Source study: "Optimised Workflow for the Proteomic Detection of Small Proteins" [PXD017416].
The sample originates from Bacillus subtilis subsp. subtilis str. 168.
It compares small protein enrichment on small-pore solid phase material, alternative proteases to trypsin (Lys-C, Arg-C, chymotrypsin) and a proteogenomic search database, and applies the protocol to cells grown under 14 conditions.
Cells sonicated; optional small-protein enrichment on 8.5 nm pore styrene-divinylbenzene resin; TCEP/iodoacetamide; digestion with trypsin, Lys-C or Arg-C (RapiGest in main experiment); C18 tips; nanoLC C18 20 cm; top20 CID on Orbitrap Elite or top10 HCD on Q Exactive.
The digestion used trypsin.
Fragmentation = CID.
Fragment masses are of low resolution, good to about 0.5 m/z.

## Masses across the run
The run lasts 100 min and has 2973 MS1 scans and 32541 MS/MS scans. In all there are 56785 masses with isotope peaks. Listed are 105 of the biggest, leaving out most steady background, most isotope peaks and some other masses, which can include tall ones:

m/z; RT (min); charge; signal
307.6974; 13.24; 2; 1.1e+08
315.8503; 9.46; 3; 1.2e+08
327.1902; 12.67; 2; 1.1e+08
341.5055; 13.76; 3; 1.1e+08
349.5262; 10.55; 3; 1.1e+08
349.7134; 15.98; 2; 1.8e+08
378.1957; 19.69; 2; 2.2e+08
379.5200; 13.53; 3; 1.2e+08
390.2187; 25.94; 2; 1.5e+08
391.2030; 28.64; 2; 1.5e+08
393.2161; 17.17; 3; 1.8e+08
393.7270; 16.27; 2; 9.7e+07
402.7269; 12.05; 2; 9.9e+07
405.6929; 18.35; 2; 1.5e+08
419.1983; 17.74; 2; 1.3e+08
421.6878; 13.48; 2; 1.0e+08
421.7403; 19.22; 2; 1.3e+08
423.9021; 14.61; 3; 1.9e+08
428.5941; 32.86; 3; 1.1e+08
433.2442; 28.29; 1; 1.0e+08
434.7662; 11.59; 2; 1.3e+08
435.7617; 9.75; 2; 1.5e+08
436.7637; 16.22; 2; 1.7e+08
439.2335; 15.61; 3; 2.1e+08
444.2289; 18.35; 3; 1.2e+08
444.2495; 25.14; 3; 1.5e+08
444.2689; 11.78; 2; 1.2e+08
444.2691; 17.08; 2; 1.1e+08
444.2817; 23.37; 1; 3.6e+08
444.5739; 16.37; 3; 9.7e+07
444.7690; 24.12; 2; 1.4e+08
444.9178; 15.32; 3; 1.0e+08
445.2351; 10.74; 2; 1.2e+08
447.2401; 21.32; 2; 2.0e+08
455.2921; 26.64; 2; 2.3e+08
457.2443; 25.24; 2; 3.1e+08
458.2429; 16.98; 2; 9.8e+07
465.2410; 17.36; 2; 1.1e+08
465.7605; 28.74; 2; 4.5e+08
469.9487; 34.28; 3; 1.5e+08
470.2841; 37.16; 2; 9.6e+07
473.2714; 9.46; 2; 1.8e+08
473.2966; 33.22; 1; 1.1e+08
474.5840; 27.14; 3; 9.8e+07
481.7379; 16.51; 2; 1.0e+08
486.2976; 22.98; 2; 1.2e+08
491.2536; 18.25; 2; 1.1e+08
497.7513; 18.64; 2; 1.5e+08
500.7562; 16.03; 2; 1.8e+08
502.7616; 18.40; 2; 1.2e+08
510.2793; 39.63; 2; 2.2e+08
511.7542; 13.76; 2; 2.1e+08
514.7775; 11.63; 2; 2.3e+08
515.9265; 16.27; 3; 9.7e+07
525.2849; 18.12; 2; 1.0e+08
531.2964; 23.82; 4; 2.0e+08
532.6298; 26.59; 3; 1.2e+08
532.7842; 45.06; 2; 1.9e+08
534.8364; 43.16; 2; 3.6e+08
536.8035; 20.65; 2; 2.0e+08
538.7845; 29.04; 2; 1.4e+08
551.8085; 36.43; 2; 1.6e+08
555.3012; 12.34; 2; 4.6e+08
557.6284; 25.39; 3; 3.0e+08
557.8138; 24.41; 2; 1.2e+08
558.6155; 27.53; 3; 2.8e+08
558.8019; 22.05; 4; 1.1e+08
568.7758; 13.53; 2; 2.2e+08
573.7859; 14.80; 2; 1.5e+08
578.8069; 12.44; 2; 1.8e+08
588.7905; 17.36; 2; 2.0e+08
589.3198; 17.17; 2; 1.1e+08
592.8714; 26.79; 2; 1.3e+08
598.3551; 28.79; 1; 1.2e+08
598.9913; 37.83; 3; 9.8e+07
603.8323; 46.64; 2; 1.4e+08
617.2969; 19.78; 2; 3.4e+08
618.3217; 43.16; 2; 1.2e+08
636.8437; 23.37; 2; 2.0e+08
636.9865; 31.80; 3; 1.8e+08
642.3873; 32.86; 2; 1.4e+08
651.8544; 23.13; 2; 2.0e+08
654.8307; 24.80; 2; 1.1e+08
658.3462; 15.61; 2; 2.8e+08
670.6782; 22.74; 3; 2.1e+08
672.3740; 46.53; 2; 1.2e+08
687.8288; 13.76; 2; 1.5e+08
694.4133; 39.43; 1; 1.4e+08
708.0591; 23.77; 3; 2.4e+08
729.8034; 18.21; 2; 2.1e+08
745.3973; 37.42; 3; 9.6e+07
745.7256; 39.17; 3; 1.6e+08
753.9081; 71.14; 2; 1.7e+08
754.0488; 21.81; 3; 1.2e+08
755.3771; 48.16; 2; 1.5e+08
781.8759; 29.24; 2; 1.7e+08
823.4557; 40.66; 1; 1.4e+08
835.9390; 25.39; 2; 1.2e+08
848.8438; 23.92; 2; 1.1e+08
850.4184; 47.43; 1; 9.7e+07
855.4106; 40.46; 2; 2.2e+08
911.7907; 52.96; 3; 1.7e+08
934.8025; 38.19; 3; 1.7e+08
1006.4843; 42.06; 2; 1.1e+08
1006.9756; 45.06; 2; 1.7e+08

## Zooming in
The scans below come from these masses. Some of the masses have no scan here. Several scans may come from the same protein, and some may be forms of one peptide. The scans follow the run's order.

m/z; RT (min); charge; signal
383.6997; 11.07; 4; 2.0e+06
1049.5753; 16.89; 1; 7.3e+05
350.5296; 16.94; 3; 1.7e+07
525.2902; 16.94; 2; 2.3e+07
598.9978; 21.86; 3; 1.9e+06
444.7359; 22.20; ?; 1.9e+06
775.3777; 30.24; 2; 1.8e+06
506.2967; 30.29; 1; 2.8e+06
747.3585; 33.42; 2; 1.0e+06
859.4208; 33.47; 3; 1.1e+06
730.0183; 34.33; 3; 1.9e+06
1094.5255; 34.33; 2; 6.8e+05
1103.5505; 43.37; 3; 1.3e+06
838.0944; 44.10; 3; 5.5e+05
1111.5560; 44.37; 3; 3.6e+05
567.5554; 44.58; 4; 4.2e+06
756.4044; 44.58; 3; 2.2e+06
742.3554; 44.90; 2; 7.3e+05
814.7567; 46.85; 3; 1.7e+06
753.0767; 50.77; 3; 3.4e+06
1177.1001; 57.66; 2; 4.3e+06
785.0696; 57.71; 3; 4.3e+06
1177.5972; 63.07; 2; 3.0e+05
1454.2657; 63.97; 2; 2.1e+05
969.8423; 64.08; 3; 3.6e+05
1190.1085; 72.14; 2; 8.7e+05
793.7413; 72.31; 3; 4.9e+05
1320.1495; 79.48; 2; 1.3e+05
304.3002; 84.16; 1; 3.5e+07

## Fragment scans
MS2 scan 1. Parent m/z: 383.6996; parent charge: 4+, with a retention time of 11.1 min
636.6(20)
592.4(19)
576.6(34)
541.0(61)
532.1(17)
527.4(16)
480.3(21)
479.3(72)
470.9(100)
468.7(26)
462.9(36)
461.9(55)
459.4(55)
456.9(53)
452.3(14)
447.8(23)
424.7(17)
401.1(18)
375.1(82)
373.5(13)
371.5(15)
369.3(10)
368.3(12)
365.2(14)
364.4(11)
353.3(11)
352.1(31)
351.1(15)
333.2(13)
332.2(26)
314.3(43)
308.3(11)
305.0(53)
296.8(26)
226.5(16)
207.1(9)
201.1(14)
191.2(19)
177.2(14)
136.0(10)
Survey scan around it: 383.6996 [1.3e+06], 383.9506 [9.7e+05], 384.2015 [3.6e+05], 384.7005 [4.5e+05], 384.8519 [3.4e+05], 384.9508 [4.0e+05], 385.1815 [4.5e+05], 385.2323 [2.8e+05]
Best match: RSHAYTSHLFANK
Estimated probability: 0.99
From: Large ribosomal subunit protein bL35 (rpmI, P55874)
Labelled peaks:
- immonium Y, 136.0
- b3++, 191.2
- y5++, 296.8
- y3-H2O or b8+++, 314.3
- y3, 332.2
- b9+++, 352.1
- y6++, 365.2
- b4, 452.3
- y8++ or y12+++, 459.4
- b8++, 470.9
- y4, 479.3
- y4 isotope, 480.3
- b9++, 527.4
- y9++, 541.0
- y10++, 576.6
- y5, 592.4

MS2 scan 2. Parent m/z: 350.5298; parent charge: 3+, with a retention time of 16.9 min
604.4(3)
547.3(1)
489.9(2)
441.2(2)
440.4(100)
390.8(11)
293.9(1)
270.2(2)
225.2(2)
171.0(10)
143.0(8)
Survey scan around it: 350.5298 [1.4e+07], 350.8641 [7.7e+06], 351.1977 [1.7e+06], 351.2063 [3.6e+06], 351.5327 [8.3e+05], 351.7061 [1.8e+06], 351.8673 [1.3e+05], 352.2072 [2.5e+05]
Best match: AVVSAGDFKR
Estimated probability: 0.90
From: Large ribosomal subunit protein bL35 (rpmI, P55874)
Labelled peaks:
- a2, 143.0
- b2, 171.0
- b3, 270.2
- y7++, 390.8
- y8++, 440.4
- y5-H2O, 604.4

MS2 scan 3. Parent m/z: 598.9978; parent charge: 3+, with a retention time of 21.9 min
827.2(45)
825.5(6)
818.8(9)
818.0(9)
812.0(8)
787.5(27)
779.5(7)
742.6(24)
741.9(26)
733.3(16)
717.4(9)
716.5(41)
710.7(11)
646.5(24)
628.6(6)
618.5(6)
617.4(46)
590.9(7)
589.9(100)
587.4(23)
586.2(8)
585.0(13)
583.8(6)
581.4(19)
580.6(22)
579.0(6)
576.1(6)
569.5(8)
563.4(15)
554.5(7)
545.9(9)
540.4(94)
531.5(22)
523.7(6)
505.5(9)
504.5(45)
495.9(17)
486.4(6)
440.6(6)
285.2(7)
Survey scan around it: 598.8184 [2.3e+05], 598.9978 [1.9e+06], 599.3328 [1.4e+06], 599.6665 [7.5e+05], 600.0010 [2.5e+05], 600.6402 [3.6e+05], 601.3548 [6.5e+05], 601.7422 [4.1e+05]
Best match: AAGLARPAATQAVLQNDK
Estimated probability: 0.99
From: Bacilliredoxin BrxA (brxA, P54170)
Labelled peaks:
- a4, 285.2
- y4-H2O, 486.4
- b11-H2O++, 495.9
- b11++ or y4, 504.5
- b12-H2O++, 531.5
- b6 or b12++, 540.4
- b13++, 589.9
- y5, 617.4
- y5 isotope, 618.5
- y12++, 628.6
- b14++, 646.5
- b15++, 710.7
- y6, 716.5
- y6 isotope, 717.4
- y14++, 741.9
- b9, 779.5
- y7, 787.5
- y16-H2O++, 818.0
- y16++, 827.2

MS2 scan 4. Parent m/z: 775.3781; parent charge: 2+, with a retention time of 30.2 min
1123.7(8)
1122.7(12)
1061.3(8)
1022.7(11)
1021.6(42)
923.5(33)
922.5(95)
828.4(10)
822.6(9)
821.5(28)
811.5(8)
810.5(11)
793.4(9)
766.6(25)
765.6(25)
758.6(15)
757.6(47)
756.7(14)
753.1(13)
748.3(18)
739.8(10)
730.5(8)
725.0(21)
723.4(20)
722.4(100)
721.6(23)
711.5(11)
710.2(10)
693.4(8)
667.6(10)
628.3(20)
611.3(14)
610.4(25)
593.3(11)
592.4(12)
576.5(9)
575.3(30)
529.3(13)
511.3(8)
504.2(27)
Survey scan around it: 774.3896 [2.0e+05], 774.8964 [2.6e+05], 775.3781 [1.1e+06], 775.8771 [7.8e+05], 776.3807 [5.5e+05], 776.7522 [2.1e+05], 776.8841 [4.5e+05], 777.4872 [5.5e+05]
Best match: TPDNTVTVFAGQD(+57.02)K
Estimated probability: 0.70
From: Bacilliredoxin BrxA (brxA, P54170), if the peptide is right
Labelled peaks:
- y4, 504.2
- b5-H2O, 511.3
- b5, 529.3
- y5, 575.3
- y5 isotope, 576.5
- b6-H2O, 610.4
- b6, 628.3
- b7-H2O, 711.5
- y6, 722.4
- y6 isotope, 723.4
- y13++, 725.0
- b8-H2O, 810.5
- y7, 821.5
- y7 isotope, 822.6
- b8, 828.4
- y8, 922.5
- y8 isotope, 923.5
- y9, 1021.6
- y9 isotope, 1022.7
- y10, 1122.7
- y10 isotope, 1123.7

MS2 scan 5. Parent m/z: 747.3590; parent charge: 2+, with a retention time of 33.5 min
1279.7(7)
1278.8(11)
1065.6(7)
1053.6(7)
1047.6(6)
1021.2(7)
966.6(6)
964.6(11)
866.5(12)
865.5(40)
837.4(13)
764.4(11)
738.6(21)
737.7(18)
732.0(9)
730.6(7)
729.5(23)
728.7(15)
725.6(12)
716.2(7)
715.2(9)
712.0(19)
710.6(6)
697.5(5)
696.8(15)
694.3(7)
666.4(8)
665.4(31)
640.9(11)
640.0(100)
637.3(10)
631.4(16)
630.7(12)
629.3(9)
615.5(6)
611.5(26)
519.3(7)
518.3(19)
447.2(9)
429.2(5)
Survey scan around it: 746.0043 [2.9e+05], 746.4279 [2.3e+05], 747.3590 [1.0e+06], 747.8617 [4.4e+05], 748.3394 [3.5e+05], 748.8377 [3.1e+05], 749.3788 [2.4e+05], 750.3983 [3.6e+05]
Best match: TPDN(+0.98)TVTVFAGQDK
Estimated probability: 0.95
From: Bacilliredoxin BrxA (brxA, P54170)
Labelled peaks:
- b4, 429.2
- y4, 447.2
- y5, 518.3
- y5 isotope, 519.3
- b6, 629.3
- y6, 665.4
- y6 isotope, 666.4
- precursor-H2O++, 738.6
- y7, 764.4
- y8, 865.5
- y8 isotope, 866.5
- y9, 964.6
- y10, 1065.6

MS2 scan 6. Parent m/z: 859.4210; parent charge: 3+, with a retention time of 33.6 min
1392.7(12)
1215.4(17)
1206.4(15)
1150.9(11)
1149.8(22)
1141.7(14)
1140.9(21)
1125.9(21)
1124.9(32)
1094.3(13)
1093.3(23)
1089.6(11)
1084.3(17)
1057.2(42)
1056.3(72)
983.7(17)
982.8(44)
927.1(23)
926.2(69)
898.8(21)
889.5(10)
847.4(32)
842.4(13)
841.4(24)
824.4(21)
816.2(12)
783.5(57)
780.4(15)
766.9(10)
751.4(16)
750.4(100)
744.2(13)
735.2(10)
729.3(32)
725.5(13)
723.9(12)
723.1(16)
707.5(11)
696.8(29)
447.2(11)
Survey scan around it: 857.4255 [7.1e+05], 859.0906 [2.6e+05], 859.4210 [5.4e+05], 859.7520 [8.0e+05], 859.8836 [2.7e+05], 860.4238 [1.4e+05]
Best match: EVVHFIPRHEIEGHDMEEIMK picked at isotope +1
Estimated probability: 0.99
From: Bacilliredoxin BrxA (brxA, P54170)
Labelled peaks:
- b4-H2O, 447.2
- b6-H2O, 707.5
- b6, 725.5
- b18+++, 729.3
- b12++, 744.2
- y18+++, 750.4
- b19+++, 766.9
- y6, 780.4
- y19+++, 783.5
- y20+++, 816.2
- b14++, 841.4
- b15-H2O++, 889.5
- b15++, 898.8
- y15++, 926.2
- y16++, 982.8
- y17++, 1056.3
- y9, 1089.6
- b18++, 1093.3
- y18++, 1124.9
- b19++, 1149.8
- b20-H2O++ or b20-NH3++, 1206.4
- b20++ or y20-NH3++, 1215.4

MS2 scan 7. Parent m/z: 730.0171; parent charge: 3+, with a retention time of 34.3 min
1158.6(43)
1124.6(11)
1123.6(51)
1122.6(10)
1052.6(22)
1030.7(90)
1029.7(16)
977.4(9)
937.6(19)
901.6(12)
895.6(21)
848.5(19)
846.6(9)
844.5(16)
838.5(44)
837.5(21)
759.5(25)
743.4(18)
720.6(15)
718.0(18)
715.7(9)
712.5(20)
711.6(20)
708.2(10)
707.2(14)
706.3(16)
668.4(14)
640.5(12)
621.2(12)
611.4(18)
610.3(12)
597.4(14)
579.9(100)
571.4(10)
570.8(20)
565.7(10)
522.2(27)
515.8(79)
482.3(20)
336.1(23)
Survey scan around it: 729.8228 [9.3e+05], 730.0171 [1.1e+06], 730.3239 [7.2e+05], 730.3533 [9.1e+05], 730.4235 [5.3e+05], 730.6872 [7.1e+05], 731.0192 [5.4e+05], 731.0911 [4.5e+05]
Best match: M(+15.99)REYFTGQEPSSPSMALLK
Estimated probability: 0.90
From: Bacilliredoxin BrxA (brxA, P54170)
Labelled peaks:
- b9++, 579.9
- b12++, 715.7
- b5, 743.4
- y7, 759.5
- b6, 844.5
- y8, 846.6
- b7, 901.6
- y10, 1030.7
- b9, 1158.6

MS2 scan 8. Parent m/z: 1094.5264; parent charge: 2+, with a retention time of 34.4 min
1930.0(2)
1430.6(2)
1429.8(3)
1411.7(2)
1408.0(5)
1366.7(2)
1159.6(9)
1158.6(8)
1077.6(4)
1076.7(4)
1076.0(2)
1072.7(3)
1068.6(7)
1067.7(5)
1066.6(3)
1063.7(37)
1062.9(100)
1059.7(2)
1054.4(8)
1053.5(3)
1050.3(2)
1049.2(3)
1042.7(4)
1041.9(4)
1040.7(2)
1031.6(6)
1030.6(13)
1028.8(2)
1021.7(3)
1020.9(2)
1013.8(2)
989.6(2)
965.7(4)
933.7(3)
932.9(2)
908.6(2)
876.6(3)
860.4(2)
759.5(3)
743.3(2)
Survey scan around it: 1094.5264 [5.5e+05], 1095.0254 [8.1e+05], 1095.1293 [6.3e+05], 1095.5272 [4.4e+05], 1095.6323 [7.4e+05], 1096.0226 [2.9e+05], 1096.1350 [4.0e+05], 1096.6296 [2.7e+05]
The same neutral mass as scan 7, in a different charge state and at about the same time. The peaks in common include that scan's b5, b9, y7 and y10.
Best match: M(+15.99)REYFTGQEPSSPSMALLK
Estimated probability: 0.90
From: Bacilliredoxin BrxA (brxA, P54170)
Labelled peaks:
- b5, 743.3
- y7, 759.5
- y9, 933.7
- y10, 1030.6
- y10 isotope, 1031.6
- b9, 1158.6
- y11, 1159.6
- b12-H2O, 1411.7
- b12, 1429.8
- b12 isotope, 1430.6

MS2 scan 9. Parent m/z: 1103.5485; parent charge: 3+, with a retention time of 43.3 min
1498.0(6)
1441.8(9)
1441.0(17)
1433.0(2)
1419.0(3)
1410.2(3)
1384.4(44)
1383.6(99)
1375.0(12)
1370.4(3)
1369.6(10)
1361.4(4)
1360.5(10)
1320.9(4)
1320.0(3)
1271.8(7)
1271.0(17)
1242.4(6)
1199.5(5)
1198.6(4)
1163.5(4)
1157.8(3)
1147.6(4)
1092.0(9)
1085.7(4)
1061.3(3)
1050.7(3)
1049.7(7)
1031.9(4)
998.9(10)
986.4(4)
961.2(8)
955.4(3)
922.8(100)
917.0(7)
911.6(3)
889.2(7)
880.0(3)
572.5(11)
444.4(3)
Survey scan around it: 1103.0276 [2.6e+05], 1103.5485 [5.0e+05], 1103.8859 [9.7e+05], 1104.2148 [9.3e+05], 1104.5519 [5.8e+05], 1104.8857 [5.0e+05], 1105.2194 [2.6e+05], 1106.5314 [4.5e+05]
Best match: ESVLDPQGSAVQHALHSMTYNEVQDVRIGK
Estimated probability: 0.90
From: Phosphoribosylformylglycinamidine synthase subunit PurS (purS, P12049)
Labelled peaks:
- y5, 572.5
- y15-H2O++, 880.0
- y15++, 889.2
- y25+++, 922.8
- y27+++, 998.9
- y18++, 1049.7
- y10, 1157.8
- y22++, 1242.4
- y23++, 1271.0
- b25-H2O++ or b25-NH3++, 1360.5
- b25++, 1369.6
- y25++, 1383.6
- b26++, 1419.0
- y26++, 1441.0

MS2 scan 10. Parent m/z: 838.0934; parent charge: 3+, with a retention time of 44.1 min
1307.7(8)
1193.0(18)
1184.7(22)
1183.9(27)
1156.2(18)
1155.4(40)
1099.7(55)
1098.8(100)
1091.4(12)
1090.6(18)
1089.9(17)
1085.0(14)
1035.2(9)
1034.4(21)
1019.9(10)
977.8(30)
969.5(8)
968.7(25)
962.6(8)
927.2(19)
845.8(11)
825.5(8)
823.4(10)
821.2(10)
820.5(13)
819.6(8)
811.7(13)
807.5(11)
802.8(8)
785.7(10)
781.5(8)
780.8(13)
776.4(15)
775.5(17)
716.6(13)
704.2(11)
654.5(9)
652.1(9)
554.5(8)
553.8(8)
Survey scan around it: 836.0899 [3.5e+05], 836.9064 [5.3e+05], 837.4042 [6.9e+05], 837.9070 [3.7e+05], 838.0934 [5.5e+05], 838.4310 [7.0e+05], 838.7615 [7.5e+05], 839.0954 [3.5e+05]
Best match: no peptide assigned

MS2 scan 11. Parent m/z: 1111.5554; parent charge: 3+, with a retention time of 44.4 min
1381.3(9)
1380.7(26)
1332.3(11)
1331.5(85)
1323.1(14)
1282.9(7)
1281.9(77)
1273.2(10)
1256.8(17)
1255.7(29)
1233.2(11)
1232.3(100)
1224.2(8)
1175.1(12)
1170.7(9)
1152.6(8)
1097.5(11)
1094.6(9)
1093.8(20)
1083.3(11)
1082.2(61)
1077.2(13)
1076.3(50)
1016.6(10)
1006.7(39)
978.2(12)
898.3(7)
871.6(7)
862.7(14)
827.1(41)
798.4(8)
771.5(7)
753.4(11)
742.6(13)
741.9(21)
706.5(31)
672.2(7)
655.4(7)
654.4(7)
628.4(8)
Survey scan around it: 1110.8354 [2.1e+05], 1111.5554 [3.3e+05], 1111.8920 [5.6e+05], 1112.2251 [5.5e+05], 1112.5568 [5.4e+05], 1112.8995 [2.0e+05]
Relative to scan 3, this peptide measures about 1537.67 Da heavier. Recurring here: that scan's y12++, y14++ and y16++.
Best match: AEGTTLVVVNSVC(+47.98)GC(+57.02)AAGLARPAATQAVLQNDK
Estimated probability: 0.90
From: Bacilliredoxin BrxA (brxA, P54170)
Labelled peaks:
- y12++, 628.4
- b7-H2O, 654.4
- b7, 672.2
- y13++, 706.5
- y14++, 741.9
- b8-H2O, 753.4
- b8, 771.5
- y15++, 798.4
- y16++, 827.1
- y17++, 862.7
- y18++, 898.3
- y19++, 978.2
- y20++, 1006.7
- y9, 1016.6
- y21++, 1082.2
- b12-H2O, 1152.6
- b12, 1170.7
- y23++, 1175.1
- y24++, 1232.3
- y12, 1255.7
- y12 isotope, 1256.8
- y25++, 1281.9
- y26++, 1331.5
- y27++, 1380.7

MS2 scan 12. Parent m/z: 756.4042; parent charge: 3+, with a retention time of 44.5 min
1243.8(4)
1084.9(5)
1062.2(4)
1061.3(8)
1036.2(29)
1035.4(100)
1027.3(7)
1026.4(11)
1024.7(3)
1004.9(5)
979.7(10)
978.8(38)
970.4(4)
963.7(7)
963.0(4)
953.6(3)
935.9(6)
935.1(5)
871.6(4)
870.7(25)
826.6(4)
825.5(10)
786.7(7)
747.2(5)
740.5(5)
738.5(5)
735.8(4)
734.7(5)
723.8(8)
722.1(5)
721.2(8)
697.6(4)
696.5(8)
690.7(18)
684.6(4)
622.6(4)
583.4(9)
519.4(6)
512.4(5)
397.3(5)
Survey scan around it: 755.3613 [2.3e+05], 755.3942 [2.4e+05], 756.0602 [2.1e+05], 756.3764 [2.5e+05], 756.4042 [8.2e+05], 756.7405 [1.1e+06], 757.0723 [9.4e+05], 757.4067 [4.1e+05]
Best match: VVLSEPRVYAEAQEIADHLK
Estimated probability: 0.99
From: Cell division protein SepF (sepF, O31728)
Labelled peaks:
- y3, 397.3
- y4, 512.4
- y5, 583.4
- b11++, 622.6
- y18+++, 690.7
- y6, 696.5
- y6 isotope, 697.6
- y19+++, 723.8
- b14++, 786.7
- y7, 825.5
- y7 isotope, 826.6
- y15++, 870.7
- y16++, 935.1
- y8, 953.6
- y17++, 978.8
- b18++, 1004.9
- y9, 1024.7
- y18-H2O++, 1026.4
- y18++, 1035.4
- b19++, 1061.3
- y19++, 1084.9
- b11, 1243.8

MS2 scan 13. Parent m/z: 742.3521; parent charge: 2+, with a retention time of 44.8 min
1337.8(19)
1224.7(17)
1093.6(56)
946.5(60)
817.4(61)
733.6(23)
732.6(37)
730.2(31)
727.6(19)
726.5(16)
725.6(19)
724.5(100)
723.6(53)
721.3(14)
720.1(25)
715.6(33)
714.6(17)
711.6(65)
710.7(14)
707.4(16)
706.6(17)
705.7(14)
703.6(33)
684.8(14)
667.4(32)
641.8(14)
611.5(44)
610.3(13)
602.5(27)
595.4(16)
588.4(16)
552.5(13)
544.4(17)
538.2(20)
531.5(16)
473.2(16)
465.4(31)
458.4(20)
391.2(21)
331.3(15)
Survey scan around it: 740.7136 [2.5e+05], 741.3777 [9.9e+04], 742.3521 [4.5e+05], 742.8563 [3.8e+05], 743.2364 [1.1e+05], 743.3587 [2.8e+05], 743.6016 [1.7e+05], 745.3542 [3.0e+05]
Best match: DFQFENN(+0.98)GSLAIK
Estimated probability: 0.85
From: Major biofilm matrix component (tasA, P54507)
Labelled peaks:
- y3, 331.3
- b3, 391.2
- y5, 531.5
- b4, 538.2
- y6, 588.4
- y11-H2O++, 602.5
- y11++, 611.5
- b5, 667.4
- y12++, 684.8
- y7, 703.6
- y8, 817.4
- y9, 946.5
- y10, 1093.6
- b11, 1224.7
- b12, 1337.8

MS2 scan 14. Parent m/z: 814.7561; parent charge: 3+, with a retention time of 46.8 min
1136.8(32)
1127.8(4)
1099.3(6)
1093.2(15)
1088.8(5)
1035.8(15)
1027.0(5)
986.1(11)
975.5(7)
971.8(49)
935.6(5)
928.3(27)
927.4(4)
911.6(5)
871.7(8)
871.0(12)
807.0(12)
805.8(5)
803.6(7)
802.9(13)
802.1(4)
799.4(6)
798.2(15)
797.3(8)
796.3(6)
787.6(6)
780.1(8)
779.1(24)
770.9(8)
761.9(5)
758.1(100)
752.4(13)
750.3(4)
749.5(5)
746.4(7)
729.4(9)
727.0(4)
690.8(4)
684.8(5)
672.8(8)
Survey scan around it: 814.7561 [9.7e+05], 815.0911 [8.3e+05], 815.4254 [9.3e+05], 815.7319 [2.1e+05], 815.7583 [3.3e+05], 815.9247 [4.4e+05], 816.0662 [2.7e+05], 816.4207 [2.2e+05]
Best match: GISDQSNLLGLNAAIEAARAGESGK
Estimated probability: 0.90
From: Putative sensory transducer protein YfmS (yfmS, O06477)
Labelled peaks:
- y14++, 672.8
- y15++ or y22+++, 729.4
- y16++, 758.1
- y18++, 871.0
- b9 or y19++, 928.3
- y20++, 971.8
- y10, 975.5
- y21++, 1035.8
- y22++, 1093.2
- y23++, 1136.8

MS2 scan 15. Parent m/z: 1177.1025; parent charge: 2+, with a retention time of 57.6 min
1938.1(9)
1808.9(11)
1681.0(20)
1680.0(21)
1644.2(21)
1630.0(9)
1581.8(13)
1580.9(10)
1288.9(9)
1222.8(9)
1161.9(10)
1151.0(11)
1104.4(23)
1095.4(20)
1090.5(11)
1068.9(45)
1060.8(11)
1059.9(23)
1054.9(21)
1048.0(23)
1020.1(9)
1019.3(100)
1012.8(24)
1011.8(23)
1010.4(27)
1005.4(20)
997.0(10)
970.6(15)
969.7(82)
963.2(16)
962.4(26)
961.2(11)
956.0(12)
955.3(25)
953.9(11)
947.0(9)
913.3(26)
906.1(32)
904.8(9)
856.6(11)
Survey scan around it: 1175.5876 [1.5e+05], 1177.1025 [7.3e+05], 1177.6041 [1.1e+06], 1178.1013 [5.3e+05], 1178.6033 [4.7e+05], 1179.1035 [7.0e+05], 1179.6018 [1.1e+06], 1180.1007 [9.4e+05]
Best match: LLANTVIEDYRYEVEEVVAQ
Estimated probability: 0.90
From: Phosphoribosylformylglycinamidine synthase subunit PurS (purS, P12049)
Labelled peaks:
- b9, 969.7
- b9 isotope, 970.6
- b17++, 1019.3
- b18++, 1068.9
- b19++, 1104.4
- b11, 1288.9
- b13, 1580.9
- b14, 1680.0
- b14 isotope, 1681.0
- b15, 1808.9
- b16, 1938.1

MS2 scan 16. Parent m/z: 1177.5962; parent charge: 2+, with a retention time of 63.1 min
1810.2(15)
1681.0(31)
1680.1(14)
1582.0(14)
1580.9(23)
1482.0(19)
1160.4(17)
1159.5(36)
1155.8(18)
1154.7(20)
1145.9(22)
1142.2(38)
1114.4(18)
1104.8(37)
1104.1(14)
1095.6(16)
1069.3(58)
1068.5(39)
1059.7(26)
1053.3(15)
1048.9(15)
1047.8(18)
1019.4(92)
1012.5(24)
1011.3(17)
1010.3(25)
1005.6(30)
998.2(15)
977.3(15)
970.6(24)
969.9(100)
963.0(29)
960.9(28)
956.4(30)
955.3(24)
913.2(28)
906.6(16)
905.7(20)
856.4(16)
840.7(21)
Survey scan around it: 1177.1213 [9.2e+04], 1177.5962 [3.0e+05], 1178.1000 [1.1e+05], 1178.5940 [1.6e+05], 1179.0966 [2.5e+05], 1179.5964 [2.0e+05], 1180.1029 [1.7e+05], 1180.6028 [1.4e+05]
Best match: LLAN(+0.98)TVIEDYRYEVEEVVAQ
Estimated probability: 0.30
From: Phosphoribosylformylglycinamidine synthase subunit PurS (purS, P12049), if the peptide is right
Labelled peaks:
- b15++, 905.7
- b16++, 969.9
- b9, 970.6
- b17++, 1019.4
- b18++, 1069.3
- b19++, 1104.8
- b14, 1681.0

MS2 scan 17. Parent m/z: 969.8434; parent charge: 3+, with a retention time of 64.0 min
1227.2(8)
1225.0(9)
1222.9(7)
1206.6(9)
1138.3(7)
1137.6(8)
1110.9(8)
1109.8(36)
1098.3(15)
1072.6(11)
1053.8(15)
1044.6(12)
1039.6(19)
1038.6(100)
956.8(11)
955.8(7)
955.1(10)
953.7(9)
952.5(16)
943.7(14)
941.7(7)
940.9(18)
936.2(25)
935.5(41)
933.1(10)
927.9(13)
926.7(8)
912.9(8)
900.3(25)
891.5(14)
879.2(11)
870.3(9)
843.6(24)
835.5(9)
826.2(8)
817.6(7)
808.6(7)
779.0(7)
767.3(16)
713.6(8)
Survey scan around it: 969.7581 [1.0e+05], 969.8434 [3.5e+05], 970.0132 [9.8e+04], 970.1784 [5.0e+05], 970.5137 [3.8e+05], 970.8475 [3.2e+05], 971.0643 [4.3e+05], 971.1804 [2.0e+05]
Best match: VIDAGASVINLPDTVGYLAPAEYGNIFK
Estimated probability: 0.90
From: 2-isopropylmalate synthase (leuA, P94565)
Labelled peaks:
- b8, 713.6
- b9-H2O, 808.6
- b17++, 843.6
- b18++, 900.3
- b19-H2O++, 926.7
- b19++, 935.5
- y9, 1038.6
- y9 isotope, 1039.6
- b11, 1053.8
- y20++, 1098.3
- y10, 1109.8
- y10 isotope, 1110.9
- y11, 1222.9

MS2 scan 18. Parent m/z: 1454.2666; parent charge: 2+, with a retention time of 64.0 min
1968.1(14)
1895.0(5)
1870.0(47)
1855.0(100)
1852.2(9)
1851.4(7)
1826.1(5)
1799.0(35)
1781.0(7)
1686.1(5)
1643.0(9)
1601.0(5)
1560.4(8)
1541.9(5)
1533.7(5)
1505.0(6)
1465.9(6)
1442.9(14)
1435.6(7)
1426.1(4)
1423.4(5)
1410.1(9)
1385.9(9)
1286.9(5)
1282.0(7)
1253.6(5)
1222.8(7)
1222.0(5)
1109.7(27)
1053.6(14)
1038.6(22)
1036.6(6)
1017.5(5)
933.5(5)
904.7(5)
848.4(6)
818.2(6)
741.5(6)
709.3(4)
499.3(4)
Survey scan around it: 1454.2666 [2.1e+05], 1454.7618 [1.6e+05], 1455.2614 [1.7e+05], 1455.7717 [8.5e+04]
The same neutral mass as scan 17, at another charge and at about the same time. Shared peaks include that scan's b11, y9, y10 and y11.
Best match: VIDAGASVINLPDTVGYLAPAEYGNIFK
Estimated probability: 0.90
From: 2-isopropylmalate synthase (leuA, P94565)
Labelled peaks:
- a6, 499.3
- y6, 741.5
- b11-NH3, 1036.6
- y9, 1038.6
- b11, 1053.6
- y10, 1109.7
- y11, 1222.8
- y25-H2O++, 1282.0
- y12, 1385.9
- y13, 1442.9
- b15, 1465.9
- b16-H2O, 1505.0
- y14, 1541.9
- y15, 1643.0
- b17, 1686.1
- b18-H2O, 1781.0
- b18, 1799.0
- y17, 1855.0
- b19, 1870.0
- y18, 1968.1

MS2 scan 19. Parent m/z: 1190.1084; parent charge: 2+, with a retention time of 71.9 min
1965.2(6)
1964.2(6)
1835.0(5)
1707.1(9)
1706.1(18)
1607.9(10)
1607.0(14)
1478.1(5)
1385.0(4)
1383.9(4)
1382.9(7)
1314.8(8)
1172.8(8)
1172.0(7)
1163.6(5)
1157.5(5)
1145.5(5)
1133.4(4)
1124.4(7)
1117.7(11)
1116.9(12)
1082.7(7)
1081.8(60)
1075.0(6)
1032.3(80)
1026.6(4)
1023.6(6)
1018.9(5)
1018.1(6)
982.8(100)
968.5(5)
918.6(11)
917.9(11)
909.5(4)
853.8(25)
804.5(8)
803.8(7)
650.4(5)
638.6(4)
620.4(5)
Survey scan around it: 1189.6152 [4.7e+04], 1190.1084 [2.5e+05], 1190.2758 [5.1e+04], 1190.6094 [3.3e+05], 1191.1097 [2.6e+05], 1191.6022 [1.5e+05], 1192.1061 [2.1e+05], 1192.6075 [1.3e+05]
Compared with scan 15, the neutral mass is about 26.01 Da heavier. Moved by the same mass: scan 15's b11 to 1314.8, b13 to 1607.0, b14 to 1706.1, b15 to 1835.0, b16 to 1964.2.
Best match: (+26.02)-LLANTVIEDYRYEVEEVVAQ
Estimated probability: 0.55
From: Phosphoribosylformylglycinamidine synthase subunit PurS (purS, P12049), if the peptide is right
Labelled peaks:
- b6-H2O, 620.4
- b6, 638.6
- b14++, 853.8
- b15++, 917.9
- b16++, 982.8
- b17++, 1032.3
- b18++, 1081.8
- b11, 1314.8
- y11, 1385.0
- b12, 1478.1
- b13, 1607.0
- b13 isotope, 1607.9
- b14, 1706.1
- b14 isotope, 1707.1
- b15, 1835.0
- b16, 1964.2
- b16 isotope, 1965.2

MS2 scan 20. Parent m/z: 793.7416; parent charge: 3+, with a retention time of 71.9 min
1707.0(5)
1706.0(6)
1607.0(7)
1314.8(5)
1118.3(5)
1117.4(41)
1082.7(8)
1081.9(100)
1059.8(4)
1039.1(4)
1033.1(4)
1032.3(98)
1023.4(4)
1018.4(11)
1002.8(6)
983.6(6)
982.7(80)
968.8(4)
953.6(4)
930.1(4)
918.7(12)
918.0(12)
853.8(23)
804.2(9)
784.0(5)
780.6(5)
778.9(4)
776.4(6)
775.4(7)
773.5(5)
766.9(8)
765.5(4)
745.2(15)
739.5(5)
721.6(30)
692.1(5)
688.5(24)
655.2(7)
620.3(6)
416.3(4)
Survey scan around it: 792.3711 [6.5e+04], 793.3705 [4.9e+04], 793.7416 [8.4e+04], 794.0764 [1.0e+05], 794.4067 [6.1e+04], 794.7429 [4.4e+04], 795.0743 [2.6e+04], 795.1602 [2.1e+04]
Best match: (+26.02)-LLANTVIEDYRYEVEEVVAQ
Estimated probability: 0.30
From: Phosphoribosylformylglycinamidine synthase subunit PurS (purS, P12049), if the peptide is right
Labelled peaks:
- y4, 416.3
- b6-H2O, 620.3
- b12++, 739.5
- y7, 773.5
- b13++, 804.2
- b14++, 853.8
- b15++, 918.0
- b16++, 982.7
- b17++, 1032.3
- b18++, 1081.9
- b19++, 1117.4
- b11, 1314.8
- b13, 1607.0
- b14, 1706.0
- b14 isotope, 1707.0

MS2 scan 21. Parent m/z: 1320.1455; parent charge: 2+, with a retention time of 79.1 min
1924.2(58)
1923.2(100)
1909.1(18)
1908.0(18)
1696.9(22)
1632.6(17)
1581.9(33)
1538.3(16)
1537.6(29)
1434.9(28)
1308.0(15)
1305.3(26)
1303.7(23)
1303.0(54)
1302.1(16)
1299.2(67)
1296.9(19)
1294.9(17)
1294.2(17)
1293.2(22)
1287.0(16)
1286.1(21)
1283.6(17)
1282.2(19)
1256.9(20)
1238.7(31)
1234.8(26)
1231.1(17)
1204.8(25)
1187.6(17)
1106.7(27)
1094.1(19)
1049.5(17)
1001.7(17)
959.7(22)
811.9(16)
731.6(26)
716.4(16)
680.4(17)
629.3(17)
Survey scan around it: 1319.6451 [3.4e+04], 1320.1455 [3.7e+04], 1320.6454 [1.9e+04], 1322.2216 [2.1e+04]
Best match: (+27.99)-ANGGSNTSPEDFLSQFEVTLLTVGK
Estimated probability: 0.25
From: Major biofilm matrix component (tasA, P54507), if the peptide is right
Labelled peaks:
- y7, 731.6
- y9, 959.7
- y10, 1106.7
- b12-H2O, 1187.6
- y23-H2O++, 1204.8
- y11, 1234.8
- y13, 1434.9
- y14, 1581.9
- y15, 1696.9
- y17, 1923.2
- y17 isotope, 1924.2

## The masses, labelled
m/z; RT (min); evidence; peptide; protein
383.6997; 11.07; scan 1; RSHAYTSHLFANK; rpmI
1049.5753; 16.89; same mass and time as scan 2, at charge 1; AVVSAGDFKR; rpmI
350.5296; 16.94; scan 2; AVVSAGDFKR; rpmI
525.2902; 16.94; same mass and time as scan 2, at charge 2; AVVSAGDFKR; rpmI
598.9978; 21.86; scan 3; AAGLARPAATQAVLQNDK; brxA
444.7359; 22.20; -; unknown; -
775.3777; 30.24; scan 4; TPDNTVTVFAGQD(+57.02)K (uncertain); brxA, if the peptide is right
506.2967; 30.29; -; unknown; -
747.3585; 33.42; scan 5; TPDN(+0.98)TVTVFAGQDK; brxA
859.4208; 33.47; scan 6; EVVHFIPRHEIEGHDMEEIMK picked at isotope +1; brxA
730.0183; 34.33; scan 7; M(+15.99)REYFTGQEPSSPSMALLK; brxA
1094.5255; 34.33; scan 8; M(+15.99)REYFTGQEPSSPSMALLK; brxA
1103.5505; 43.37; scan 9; ESVLDPQGSAVQHALHSMTYNEVQDVRIGK; purS
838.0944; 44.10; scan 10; unknown; -
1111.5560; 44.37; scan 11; AEGTTLVVVNSVC(+47.98)GC(+57.02)AAGLARPAATQAVLQNDK; brxA
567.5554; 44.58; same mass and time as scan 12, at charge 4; VVLSEPRVYAEAQEIADHLK; sepF
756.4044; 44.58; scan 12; VVLSEPRVYAEAQEIADHLK; sepF
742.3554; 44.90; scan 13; DFQFENN(+0.98)GSLAIK; tasA
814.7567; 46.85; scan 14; GISDQSNLLGLNAAIEAARAGESGK; yfmS
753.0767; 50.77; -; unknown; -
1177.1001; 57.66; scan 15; LLANTVIEDYRYEVEEVVAQ; purS
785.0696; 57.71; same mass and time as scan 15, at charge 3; LLANTVIEDYRYEVEEVVAQ; purS
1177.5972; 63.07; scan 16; LLAN(+0.98)TVIEDYRYEVEEVVAQ (only a guess); purS, if the peptide is right
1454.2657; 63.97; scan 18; VIDAGASVINLPDTVGYLAPAEYGNIFK; leuA
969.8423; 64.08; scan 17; VIDAGASVINLPDTVGYLAPAEYGNIFK; leuA
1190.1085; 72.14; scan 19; (+26.02)-LLANTVIEDYRYEVEEVVAQ (uncertain); purS, if the peptide is right
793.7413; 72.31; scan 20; (+26.02)-LLANTVIEDYRYEVEEVVAQ (only a guess); purS, if the peptide is right
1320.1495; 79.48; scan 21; (+27.99)-ANGGSNTSPEDFLSQFEVTLLTVGK (only a guess); tasA, if the peptide is right
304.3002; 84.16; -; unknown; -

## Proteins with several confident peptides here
- Scans 1 and 2: 2 peptides of Large ribosomal subunit protein bL35 (rpmI, P55874). These scans cover residues 24-36 and 48-57 of its 66 residues.
- Scans 3, 5, 6, 7, 8 and 11: 5 peptides of Bacilliredoxin BrxA (brxA, P54170). These scans cover residues 41-87, 93-111 and 114-134 of its 144 residues. Scan 4 may belong here too.
- Scans 9 and 15: 2 peptides of Phosphoribosylformylglycinamidine synthase subunit PurS (purS, P12049). These scans cover residues 12-41 and 65-84 of its 84 residues. Scans 16, 19 and 20 may belong here too.